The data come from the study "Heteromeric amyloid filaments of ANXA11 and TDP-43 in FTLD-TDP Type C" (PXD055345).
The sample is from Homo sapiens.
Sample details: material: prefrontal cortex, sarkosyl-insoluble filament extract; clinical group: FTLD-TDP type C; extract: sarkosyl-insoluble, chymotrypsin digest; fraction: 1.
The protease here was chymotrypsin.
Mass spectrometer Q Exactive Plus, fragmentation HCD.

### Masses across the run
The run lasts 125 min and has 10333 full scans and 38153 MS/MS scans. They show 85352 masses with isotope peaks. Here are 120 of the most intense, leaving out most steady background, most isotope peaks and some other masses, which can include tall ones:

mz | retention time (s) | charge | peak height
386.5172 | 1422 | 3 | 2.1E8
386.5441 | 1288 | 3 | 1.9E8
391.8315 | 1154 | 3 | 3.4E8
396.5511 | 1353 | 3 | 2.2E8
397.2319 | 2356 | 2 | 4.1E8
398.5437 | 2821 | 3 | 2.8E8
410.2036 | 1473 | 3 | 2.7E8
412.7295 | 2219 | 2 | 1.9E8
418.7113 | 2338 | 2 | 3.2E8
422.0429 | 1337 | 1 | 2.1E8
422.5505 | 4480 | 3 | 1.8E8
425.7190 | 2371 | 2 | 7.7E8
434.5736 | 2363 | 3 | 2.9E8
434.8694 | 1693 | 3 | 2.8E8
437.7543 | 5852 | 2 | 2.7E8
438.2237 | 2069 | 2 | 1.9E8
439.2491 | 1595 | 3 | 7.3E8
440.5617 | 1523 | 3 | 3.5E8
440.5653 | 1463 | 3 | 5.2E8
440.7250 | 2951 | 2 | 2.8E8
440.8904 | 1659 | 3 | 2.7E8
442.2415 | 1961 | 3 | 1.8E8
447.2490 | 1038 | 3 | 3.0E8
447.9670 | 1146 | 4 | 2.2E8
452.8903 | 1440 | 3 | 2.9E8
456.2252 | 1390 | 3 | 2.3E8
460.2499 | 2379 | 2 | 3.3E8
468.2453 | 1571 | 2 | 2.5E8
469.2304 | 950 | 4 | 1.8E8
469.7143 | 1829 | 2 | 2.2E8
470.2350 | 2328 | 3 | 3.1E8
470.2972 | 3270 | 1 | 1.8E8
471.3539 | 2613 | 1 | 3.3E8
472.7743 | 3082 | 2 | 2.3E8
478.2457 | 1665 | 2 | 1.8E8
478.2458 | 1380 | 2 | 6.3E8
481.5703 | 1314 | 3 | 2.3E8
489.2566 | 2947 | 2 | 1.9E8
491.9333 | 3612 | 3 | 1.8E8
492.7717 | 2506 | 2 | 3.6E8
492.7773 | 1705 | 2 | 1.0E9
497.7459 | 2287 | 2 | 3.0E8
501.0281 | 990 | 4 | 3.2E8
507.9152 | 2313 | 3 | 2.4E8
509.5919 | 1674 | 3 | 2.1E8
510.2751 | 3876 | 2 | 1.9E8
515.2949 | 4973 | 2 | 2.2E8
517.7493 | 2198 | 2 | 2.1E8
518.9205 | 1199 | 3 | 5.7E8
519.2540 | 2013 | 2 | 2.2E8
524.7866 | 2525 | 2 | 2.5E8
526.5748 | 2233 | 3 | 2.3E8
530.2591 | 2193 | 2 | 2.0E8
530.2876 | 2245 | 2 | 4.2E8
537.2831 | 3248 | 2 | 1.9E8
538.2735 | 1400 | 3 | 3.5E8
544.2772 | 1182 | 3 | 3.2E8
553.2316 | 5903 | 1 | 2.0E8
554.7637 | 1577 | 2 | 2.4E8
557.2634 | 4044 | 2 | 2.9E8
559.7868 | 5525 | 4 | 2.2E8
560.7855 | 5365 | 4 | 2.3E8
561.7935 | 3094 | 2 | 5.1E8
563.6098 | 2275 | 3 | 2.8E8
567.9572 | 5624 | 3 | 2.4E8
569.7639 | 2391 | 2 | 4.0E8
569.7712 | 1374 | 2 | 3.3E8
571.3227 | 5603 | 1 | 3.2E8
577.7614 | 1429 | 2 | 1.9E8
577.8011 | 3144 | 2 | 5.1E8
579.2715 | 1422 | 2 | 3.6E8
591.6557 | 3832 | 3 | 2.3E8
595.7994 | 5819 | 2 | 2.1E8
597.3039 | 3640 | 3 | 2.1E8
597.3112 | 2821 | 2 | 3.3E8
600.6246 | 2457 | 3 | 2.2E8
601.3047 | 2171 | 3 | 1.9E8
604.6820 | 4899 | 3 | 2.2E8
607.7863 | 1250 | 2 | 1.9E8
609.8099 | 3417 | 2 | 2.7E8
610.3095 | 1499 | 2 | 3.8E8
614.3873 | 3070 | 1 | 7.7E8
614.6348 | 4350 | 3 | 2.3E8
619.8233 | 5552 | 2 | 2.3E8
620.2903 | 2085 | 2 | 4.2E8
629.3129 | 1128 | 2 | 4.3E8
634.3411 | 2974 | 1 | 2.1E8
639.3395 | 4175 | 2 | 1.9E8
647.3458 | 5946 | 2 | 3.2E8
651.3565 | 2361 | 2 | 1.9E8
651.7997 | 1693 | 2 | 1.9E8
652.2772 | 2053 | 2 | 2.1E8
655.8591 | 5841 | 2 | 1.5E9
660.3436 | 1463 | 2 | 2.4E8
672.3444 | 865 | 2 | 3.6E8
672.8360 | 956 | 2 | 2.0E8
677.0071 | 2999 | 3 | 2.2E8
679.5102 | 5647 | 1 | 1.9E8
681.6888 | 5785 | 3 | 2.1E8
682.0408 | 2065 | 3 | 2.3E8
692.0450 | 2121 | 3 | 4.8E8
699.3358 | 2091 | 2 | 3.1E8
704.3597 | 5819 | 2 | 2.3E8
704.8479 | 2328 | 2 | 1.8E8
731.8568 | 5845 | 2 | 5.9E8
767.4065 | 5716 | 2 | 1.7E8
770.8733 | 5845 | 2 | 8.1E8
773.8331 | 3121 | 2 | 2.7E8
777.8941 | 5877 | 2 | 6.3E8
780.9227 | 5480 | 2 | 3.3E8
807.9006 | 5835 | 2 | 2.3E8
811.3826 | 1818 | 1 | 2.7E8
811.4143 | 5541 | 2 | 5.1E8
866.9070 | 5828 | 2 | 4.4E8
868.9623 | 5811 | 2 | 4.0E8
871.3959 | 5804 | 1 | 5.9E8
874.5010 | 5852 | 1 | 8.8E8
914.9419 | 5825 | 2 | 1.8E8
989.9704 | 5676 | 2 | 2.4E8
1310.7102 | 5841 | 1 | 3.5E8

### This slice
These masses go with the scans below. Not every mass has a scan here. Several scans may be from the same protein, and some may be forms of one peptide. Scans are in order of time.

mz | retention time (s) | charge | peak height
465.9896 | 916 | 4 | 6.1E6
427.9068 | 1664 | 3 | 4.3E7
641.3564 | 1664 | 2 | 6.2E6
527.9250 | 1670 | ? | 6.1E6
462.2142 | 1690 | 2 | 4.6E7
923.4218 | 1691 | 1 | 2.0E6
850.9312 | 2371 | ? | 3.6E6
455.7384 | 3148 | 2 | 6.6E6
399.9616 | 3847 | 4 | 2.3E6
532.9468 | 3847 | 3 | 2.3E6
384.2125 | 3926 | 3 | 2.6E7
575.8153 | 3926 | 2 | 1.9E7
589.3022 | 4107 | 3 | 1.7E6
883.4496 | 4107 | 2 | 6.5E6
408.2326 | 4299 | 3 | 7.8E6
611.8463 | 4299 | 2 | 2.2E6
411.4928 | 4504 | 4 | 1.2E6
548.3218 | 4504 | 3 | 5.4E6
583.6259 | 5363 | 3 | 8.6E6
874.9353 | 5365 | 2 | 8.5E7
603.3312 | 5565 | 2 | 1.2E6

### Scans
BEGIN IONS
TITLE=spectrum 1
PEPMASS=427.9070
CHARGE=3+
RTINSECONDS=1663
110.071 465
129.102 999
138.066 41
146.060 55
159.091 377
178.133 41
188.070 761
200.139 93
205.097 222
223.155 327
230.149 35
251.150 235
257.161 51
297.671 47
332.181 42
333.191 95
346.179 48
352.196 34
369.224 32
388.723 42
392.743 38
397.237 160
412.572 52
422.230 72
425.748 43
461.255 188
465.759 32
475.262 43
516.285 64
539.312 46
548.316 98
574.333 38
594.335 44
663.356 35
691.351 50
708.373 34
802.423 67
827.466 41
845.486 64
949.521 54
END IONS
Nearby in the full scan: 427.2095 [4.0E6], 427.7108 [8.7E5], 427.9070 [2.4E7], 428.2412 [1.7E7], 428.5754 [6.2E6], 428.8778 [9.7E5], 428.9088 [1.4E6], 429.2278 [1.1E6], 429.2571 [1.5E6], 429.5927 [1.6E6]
Rank 1: HITKGGNIGAKW (0.99)
Protein: Peroxisomal multifunctional enzyme type 2 (HSD17B4, P51659)
Peak annotations: imm(H) (110.071); imm(W) (159.091); internal-AK (200.139); y1 (205.097); a2 (223.155); internal-TK (230.149); b2 (251.150); internal-GAK (257.161); b6++ (297.671); y2 (333.191); b7-NH3++ (346.179); b3 (352.196); parent-NH3+++ (422.230); y4 (461.255); y9++ (465.759); b10++ (475.262); y10++ (516.285); b11++ (539.312); y5 (574.333); b6 (594.335); b7-NH3 (691.351); b7 (708.373); y8 (802.423); b10 (949.521)

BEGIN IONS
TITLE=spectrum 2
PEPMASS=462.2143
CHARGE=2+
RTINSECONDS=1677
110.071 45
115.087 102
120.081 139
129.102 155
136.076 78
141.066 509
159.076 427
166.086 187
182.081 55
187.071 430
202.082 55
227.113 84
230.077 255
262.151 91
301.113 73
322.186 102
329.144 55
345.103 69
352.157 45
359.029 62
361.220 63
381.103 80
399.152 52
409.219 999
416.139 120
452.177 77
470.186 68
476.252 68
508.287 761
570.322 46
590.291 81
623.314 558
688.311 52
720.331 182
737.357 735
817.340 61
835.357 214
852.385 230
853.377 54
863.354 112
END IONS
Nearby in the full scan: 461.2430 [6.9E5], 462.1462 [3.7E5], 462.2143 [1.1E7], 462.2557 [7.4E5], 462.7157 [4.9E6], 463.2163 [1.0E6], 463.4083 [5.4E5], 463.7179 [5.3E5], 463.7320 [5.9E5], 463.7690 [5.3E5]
Rank 1: ADNDVSRF (0.99)
Protein: Peroxisomal multifunctional enzyme type 2 (HSD17B4, P51659)
Peak annotations: imm(F) (120.081); a2 (159.076); y1 (166.086); b2 (187.071); internal-DN-CO (202.082); internal-DN (230.077); b3 (301.113); y2 (322.186); internal-NDV (329.144); internal-DND (345.103); y3 (409.219); b4 (416.139); y4 (508.287); y5 (623.314); y6-NH3 (720.331); y6 (737.357); y7-NH3 (835.357); y7 (852.385)

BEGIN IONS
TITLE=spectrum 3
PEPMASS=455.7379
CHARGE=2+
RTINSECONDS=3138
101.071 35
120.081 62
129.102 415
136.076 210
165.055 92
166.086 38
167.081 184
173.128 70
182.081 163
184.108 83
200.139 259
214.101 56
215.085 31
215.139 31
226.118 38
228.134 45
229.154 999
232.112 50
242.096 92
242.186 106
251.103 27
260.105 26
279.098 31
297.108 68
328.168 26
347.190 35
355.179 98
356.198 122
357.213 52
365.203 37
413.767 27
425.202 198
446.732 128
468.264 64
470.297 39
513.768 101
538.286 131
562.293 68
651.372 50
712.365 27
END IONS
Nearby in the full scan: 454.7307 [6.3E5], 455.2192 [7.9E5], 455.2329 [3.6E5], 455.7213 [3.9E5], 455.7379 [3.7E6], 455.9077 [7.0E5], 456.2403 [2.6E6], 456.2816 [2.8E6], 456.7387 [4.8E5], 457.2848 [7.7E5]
Rank 1: QMILKDY (0.99)
Protein: Peroxisomal multifunctional enzyme type 2 (HSD17B4, P51659)
Peak annotations: a1 (101.071); imm(Y) (136.076); y1 (182.081); a2 (232.112); b2-H2O (242.096); b2 (260.105); y2-H2O (279.098); y2 (297.108); b3-H2O (355.179); b6-H2O++ (356.198); internal-LKD (357.213); b6++ (365.203); y3 (425.202); parent-H2O++ (446.732); b4-H2O (468.264); internal-ILKD (470.297); y4 (538.286); y5 (651.372); b6-NH3 (712.365)

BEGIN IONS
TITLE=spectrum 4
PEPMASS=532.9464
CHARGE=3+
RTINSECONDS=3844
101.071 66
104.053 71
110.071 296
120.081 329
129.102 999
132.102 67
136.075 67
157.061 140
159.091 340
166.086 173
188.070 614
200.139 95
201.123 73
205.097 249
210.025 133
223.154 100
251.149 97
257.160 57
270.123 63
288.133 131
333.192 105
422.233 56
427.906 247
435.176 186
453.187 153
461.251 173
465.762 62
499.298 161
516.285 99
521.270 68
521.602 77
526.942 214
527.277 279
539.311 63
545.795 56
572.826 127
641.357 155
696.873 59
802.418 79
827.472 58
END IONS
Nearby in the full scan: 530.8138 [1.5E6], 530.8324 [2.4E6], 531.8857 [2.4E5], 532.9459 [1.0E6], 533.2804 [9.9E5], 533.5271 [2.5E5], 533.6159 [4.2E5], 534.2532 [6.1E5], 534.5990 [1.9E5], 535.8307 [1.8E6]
Relative to scan 1, this peptide measures about 315.12 Da heavier. Shared peaks include that scan's y1, y2, y4, y8, y9++ and y10++. Shifted by that mass, divided by the ion's charge: scan 1's b11++ to 696.873 (b13++ here).
Rank 1: EWHITKGGNIGAKW (0.99)
Protein: Peroxisomal multifunctional enzyme type 2 (HSD17B4, P51659)
Peak annotations: imm(H) (110.071); imm(W) (159.091); internal-AK (200.139); y1 (205.097); internal-HI-CO (223.154); internal-HI (251.149); internal-GAK (257.160); a2 (288.133); y2 (333.192); y12+++ (427.906); b3-H2O (435.176); b3 (453.187); y4 (461.251); y9++ (465.762); y10++ (516.285); parent-H2O+++ (526.942); parent-NH3+++ (527.277); y11++ (572.826); y12++ (641.357); b13++ (696.873); y8 (802.418)

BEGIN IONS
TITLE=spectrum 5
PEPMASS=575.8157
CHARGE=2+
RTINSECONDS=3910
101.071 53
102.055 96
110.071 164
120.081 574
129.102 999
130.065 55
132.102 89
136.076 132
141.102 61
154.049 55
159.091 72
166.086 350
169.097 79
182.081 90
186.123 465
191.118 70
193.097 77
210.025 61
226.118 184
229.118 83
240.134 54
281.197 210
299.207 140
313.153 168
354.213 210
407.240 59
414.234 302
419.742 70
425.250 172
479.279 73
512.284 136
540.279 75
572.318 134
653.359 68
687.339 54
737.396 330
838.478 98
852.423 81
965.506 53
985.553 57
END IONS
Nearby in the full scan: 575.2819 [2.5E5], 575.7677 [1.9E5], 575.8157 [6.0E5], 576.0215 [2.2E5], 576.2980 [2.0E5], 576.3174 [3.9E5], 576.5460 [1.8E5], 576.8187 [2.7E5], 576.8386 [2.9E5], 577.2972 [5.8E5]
Rank 1: GKLDPQKAFF (0.99)
Protein: Peroxisomal multifunctional enzyme type 2 (HSD17B4, P51659)
Peak annotations: imm(Q) (101.071); imm(F) (120.081); y1 (166.086); b2-NH3 (169.097); b2 (186.123); internal-PQ (226.118); internal-LD (229.118); b3-H2O (281.197); b3 (299.207); y2 (313.153); internal-PQK (354.213); b4 (414.234); b8++ (419.742); internal-PQKA (425.250); y4 (512.284); internal-PQKAF (572.318); y6 (737.396); b8 (838.478); y7 (852.423); y8 (965.506); b9 (985.553)

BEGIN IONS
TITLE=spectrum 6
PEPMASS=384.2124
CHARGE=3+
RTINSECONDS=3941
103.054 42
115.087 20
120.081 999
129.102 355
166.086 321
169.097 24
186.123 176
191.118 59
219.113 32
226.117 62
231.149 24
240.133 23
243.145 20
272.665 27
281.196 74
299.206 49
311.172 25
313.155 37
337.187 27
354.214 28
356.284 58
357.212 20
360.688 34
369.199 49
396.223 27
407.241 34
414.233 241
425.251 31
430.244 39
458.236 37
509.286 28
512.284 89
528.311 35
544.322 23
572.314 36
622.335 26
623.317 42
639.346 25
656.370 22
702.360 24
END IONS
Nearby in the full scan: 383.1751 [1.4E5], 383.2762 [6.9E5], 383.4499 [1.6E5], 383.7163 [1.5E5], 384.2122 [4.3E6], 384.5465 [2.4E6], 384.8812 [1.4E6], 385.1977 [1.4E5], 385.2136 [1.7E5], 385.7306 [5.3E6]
The same neutral mass as scan 5, at another charge. Shared peaks include scan 5's b2, b3, b4, y1, y2 and y4.
Rank 1: GKLDPQKAFF (0.99)
Protein: Peroxisomal multifunctional enzyme type 2 (HSD17B4, P51659)
Peak annotations: imm(F) (120.081); y1 (166.086); b2-NH3 (169.097); b2 (186.123); internal-AF-CO (191.118); internal-AF (219.113); internal-PQ (226.117); b3-H2O (281.196); b3 (299.206); b6-H2O++ (311.172); y2 (313.155); internal-PQK (354.214); internal-KLD (357.212); y6-NH3++ (360.688); y6++ (369.199); b4-H2O (396.223); b4 (414.233); internal-PQKA (425.251); y4 (512.284); internal-PQKAF (572.314); y5-NH3 (623.317); b6 (639.346)

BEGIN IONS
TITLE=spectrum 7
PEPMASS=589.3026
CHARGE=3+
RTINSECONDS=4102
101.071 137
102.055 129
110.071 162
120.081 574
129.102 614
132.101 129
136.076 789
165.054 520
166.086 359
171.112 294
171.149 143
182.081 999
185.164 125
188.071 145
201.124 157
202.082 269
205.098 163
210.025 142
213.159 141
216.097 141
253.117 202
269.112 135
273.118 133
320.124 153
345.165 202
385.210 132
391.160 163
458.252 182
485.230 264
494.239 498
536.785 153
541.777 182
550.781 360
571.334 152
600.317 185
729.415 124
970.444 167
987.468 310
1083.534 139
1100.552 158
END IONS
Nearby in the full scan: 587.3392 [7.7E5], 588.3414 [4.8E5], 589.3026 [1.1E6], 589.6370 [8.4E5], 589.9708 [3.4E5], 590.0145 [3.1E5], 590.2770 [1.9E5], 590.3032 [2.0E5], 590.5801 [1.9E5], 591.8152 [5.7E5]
Rank 1: QTKVQETGDIVISNAY (0.90)
Protein: Peroxisomal multifunctional enzyme type 2 (HSD17B4, P51659)
Peak annotations: a1 (101.071); imm(E) (102.055); imm(Y) (136.076); y1 (182.081); internal-IV-CO (185.164); internal-IS (201.124); internal-SN (202.082); internal-IV (213.159); y2 (253.117); internal-SNA (273.118); internal-GDIV (385.210); b9-H2O++ (485.230); b9++ (494.239); b10-H2O++ (541.777); b10++ (550.781); b11++ (600.317); b9-NH3 (970.444); b9 (987.468); b10-NH3 (1083.534); b10 (1100.552)

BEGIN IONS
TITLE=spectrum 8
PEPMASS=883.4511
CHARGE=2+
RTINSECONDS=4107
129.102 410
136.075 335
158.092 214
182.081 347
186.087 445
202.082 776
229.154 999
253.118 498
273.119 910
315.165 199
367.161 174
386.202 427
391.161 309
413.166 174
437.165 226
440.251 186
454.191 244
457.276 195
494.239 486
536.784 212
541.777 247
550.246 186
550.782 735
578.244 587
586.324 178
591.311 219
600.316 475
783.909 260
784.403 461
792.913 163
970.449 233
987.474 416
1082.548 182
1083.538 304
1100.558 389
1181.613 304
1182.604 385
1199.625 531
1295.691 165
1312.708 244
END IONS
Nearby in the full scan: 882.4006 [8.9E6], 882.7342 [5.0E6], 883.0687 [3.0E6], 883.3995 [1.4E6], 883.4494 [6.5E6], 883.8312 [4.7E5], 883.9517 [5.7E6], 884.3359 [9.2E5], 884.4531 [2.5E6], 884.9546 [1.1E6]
The same neutral mass as scan 7, at another charge and at about the same time. Shared peaks include scan 7's b9, b9++, b10, b10++, b11++, y1 and y2.
Rank 1: QTKVQETGDIVISNAY (0.99)
Protein: Peroxisomal multifunctional enzyme type 2 (HSD17B4, P51659)
Peak annotations: imm(Y) (136.075); internal-NA-CO (158.092); y1 (182.081); internal-NA (186.087); internal-SN (202.082); y2 (253.118); internal-SNA (273.119); internal-ISN (315.165); y3 (367.161); internal-ISNA (386.202); y4-NH3 (437.165); b4-NH3 (440.251); y4 (454.191); b4 (457.276); b9++ (494.239); b10-H2O++ (541.777); y5-NH3 (550.246); b10++ (550.782); b11-H2O++ (591.311); b11++ (600.316); b15-H2O++ (783.909); b15-NH3++ (784.403); b15++ (792.913); b9-NH3 (970.449); b9 (987.474); b10-H2O (1082.548); b10-NH3 (1083.538); b10 (1100.558); b11-H2O (1181.613); b11-NH3 (1182.604); b11 (1199.625); b12-NH3 (1295.691); b12 (1312.708)

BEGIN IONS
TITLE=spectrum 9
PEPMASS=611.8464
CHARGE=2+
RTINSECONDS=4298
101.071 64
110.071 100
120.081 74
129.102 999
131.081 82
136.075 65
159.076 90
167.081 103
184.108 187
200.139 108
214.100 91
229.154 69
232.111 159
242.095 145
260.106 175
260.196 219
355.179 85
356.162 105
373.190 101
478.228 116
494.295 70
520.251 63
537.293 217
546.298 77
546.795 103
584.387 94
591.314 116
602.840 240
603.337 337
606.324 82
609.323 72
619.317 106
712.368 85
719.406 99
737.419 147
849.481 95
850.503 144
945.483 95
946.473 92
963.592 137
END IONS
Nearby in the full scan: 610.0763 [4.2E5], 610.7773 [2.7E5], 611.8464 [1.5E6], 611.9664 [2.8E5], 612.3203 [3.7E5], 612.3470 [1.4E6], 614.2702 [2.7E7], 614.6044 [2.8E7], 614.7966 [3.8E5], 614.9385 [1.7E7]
Against scan 3, the neutral mass is about 312.22 Da heavier. Recurring here: that scan's b2. Shifted by that mass: scan 3's y1 to 494.295 (y4 here), y2 to 609.323 (y5 here), y3 to 737.419 (y6 here), y4 to 850.503 (y7 here), y5 to 963.592 (y8 here).
Rank 1: QMILKDYAKL (0.99)
Protein: Peroxisomal multifunctional enzyme type 2 (HSD17B4, P51659)
Peak annotations: a1 (101.071); imm(Y) (136.075); internal-AK (200.139); a2 (232.111); b2-H2O (242.095); b2 (260.106); y2 (260.196); b3-H2O (355.179); b3-NH3 (356.162); b3 (373.190); internal-KDYA (478.228); y4 (494.295); b9-H2O++ (537.293); b9++ (546.298); b9++ isotope (546.795); y5-H2O (591.314); parent-H2O++ (602.840); parent-NH3++ (603.337); y5 (609.323); b6-NH3 (712.368); y6-H2O (719.406); y6 (737.419); y7 (850.503); b8-H2O (945.483); b8-NH3 (946.473); y8 (963.592)

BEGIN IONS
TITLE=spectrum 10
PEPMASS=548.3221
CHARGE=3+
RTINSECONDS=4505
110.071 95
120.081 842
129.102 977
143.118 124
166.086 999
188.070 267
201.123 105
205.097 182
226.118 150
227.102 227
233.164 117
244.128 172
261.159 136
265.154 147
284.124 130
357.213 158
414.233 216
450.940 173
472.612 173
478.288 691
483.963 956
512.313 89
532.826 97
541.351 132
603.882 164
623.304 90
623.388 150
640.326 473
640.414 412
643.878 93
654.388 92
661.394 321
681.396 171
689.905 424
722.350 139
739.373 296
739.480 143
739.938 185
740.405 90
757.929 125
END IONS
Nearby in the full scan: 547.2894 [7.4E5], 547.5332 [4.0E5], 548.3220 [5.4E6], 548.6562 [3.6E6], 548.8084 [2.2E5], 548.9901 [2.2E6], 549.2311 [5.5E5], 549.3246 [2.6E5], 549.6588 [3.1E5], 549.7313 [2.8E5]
Rank 1: KDIGPEVVKKVNAVF (0.99)
Protein: Peroxisomal multifunctional enzyme type 2 (HSD17B4, P51659)
Peak annotations: imm(F) (120.081); y1 (166.086); b2-H2O (226.118); b2-NH3 (227.102); b2 (244.128); y2 (265.154); internal-GPE (284.124); b3 (357.213); b4 (414.233); b6-NH3 (623.304); b6 (640.326); y12++ (643.878); b12++ (654.388); b13-NH3++ (681.396); b13++ (689.905); y14++ (757.929)

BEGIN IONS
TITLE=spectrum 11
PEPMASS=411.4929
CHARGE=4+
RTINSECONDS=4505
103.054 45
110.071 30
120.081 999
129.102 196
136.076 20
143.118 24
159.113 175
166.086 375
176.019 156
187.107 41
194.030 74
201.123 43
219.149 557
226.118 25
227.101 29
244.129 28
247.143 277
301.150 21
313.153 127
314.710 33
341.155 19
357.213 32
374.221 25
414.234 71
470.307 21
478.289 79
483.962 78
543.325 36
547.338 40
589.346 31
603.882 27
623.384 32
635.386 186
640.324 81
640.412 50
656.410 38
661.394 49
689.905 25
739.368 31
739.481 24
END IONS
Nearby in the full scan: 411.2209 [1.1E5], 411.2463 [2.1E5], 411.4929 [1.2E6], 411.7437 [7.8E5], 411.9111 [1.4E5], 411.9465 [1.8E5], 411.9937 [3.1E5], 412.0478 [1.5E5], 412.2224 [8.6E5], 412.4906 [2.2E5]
Same neutral mass as scan 10, at another charge and at about the same time. The peaks in common include scan 10's b2, b3, b4, b6, b13++ and y1.
Rank 1: KDIGPEVVKKVNAVF (0.90)
Protein: Peroxisomal multifunctional enzyme type 2 (HSD17B4, P51659)
Peak annotations: imm(F) (120.081); y1 (166.086); b2-H2O (226.118); b2-NH3 (227.101); b2 (244.129); b5-H2O++ (247.143); b3 (357.213); b4 (414.234); internal-KKVN (470.307); b6 (640.324); b13++ (689.905)

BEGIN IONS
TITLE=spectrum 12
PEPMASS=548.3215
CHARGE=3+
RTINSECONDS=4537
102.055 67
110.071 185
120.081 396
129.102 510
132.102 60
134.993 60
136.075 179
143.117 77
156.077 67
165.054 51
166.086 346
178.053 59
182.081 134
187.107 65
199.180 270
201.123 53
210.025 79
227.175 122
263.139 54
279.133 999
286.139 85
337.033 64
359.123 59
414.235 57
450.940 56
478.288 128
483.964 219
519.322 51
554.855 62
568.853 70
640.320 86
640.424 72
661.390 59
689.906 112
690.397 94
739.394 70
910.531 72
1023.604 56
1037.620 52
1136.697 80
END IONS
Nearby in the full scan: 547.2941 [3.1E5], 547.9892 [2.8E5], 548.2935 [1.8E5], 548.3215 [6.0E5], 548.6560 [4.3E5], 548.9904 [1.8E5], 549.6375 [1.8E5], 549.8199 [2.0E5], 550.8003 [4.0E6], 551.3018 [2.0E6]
Same neutral mass as scan 11, in a different charge state. Shared peaks include scan 11's b4, b6, b13++ and y1.
Rank 1: KDIGPEVVKKVNAVF (0.90)
Protein: Peroxisomal multifunctional enzyme type 2 (HSD17B4, P51659)
Peak annotations: imm(E) (102.055); imm(F) (120.081); y1 (166.086); b4 (414.235); b6 (640.320); b13++ (689.906); b7 (739.394)

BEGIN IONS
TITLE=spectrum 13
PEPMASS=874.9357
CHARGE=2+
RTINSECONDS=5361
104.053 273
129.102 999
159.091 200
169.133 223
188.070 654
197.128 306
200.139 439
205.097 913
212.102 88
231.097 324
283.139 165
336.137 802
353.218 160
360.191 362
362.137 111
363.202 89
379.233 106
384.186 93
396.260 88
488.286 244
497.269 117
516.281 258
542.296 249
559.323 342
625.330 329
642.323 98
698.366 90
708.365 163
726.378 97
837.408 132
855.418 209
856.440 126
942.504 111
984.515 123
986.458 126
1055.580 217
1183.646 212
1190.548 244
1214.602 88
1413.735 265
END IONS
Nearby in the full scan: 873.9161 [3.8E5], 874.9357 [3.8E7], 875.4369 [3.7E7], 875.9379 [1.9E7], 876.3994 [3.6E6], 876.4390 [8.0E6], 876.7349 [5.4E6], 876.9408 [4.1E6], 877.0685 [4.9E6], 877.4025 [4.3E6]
Rank 1: AKPVYPGQTLQTEMW (0.98)
Protein: Peroxisomal multifunctional enzyme type 2 (HSD17B4, P51659)
Peak annotations: imm(M) (104.053); imm(W) (159.091); internal-PV-CO (169.133); internal-PV (197.128); b2 (200.139); y1 (205.097); internal-TE (231.097); internal-PGQ (283.139); y2 (336.137); internal-PVY (360.191); internal-TEM (362.137); b4-NH3 (379.233); internal-PGQT (384.186); b4 (396.260); internal-KPVY (488.286); internal-PGQTL (497.269); b5-NH3 (542.296); b5 (559.323); internal-PGQTLQ (625.330); internal-PVYPGQ (642.323); b13-H2O++ (698.366); b9 (942.504); b10 (1055.580); b11 (1183.646); y10 (1190.548); b13 (1413.735)

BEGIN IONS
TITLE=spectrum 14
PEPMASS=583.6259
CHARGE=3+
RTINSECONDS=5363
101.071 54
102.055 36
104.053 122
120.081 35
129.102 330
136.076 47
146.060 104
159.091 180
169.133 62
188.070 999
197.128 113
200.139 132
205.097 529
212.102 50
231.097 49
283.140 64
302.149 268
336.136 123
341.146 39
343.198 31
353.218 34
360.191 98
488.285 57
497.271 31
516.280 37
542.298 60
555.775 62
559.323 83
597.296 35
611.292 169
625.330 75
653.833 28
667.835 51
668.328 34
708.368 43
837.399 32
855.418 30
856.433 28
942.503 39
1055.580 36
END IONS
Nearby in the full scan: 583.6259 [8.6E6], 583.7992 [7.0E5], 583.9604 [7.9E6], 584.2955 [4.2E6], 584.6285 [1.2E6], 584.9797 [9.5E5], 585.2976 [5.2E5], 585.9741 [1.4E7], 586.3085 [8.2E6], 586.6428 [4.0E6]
The same neutral mass as scan 13, at another charge and at about the same time. The peaks in common include scan 13's b2, b5, b9, b10, y1 and y2.
Rank 1: AKPVYPGQTLQTEMW (0.90)
Protein: Peroxisomal multifunctional enzyme type 2 (HSD17B4, P51659)
Peak annotations: imm(Q) (101.071); imm(E) (102.055); imm(M) (104.053); imm(Y) (136.076); imm(W) (159.091); b2 (200.139); y1 (205.097); internal-PGQ (283.140); y2 (336.136); internal-QTL (343.198); internal-PVY (360.191); internal-KPVY (488.285); internal-PGQTL (497.271); b5-NH3 (542.298); b5 (559.323); internal-PGQTLQ (625.330); b9 (942.503); b10 (1055.580)

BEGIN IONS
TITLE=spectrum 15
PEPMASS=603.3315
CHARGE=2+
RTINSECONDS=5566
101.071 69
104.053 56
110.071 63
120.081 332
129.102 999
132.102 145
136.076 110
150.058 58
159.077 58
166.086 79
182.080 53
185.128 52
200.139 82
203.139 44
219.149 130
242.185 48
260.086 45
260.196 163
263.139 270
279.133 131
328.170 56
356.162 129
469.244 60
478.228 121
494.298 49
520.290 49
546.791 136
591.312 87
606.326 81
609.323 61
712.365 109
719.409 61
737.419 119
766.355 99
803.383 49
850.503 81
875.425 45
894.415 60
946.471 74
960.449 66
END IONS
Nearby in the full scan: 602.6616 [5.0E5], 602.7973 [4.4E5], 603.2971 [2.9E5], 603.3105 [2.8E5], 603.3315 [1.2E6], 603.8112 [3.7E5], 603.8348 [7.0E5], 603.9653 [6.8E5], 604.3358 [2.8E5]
Against scan 9, this peptide measures about 17.03 Da lighter. Recurring here: scan 9's y2, y4, y5, y6 and y7. Shifted by that mass: scan 9's b3 to 356.162.
Rank 1: (-17.03)-QMILKDYAKL (0.99)
Protein: Peroxisomal multifunctional enzyme type 2 (HSD17B4, P51659)
Peak annotations: imm(Q) (101.071); imm(M) (104.053); y1 (132.102); imm(Y) (136.076); y2-H2O (242.185); y2 (260.196); a3 (328.170); b3 (356.162); b4 (469.244); internal-KDYA (478.228); y4 (494.298); y5-H2O (591.312); y5 (609.323); b6 (712.365); y6-H2O (719.409); y6 (737.419); y7 (850.503); b7 (875.425); b8 (946.471)

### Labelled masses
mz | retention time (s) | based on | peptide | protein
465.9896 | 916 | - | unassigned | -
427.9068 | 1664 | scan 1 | HITKGGNIGAKW | HSD17B4
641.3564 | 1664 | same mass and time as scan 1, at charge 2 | HITKGGNIGAKW | HSD17B4
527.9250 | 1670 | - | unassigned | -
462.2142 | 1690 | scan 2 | ADNDVSRF | HSD17B4
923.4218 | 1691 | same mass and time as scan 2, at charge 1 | ADNDVSRF | HSD17B4
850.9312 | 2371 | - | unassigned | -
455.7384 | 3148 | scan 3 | QMILKDY | HSD17B4
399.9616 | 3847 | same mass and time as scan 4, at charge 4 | EWHITKGGNIGAKW | HSD17B4
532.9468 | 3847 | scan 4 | EWHITKGGNIGAKW | HSD17B4
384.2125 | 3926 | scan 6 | GKLDPQKAFF | HSD17B4
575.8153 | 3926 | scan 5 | GKLDPQKAFF | HSD17B4
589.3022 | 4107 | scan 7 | QTKVQETGDIVISNAY | HSD17B4
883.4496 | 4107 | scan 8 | QTKVQETGDIVISNAY | HSD17B4
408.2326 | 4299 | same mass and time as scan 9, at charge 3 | QMILKDYAKL | HSD17B4
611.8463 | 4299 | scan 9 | QMILKDYAKL | HSD17B4
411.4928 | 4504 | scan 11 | KDIGPEVVKKVNAVF | HSD17B4
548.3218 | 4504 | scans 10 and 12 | KDIGPEVVKKVNAVF | HSD17B4
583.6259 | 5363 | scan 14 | AKPVYPGQTLQTEMW | HSD17B4
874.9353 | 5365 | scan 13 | AKPVYPGQTLQTEMW | HSD17B4
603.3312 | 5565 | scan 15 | (-17.03)-QMILKDYAKL | HSD17B4

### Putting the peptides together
- Scans 1, 2, 3, 4, 5, 6, 7, 8, 9, 10, 11, 12, 13, 14 and 15: 9 peptides of Peroxisomal multifunctional enzyme type 2 (HSD17B4, P51659). These scans cover residues 549-556, 564-578, 587-602, 636-664, 701-710 and 727-736 of its 736 residues.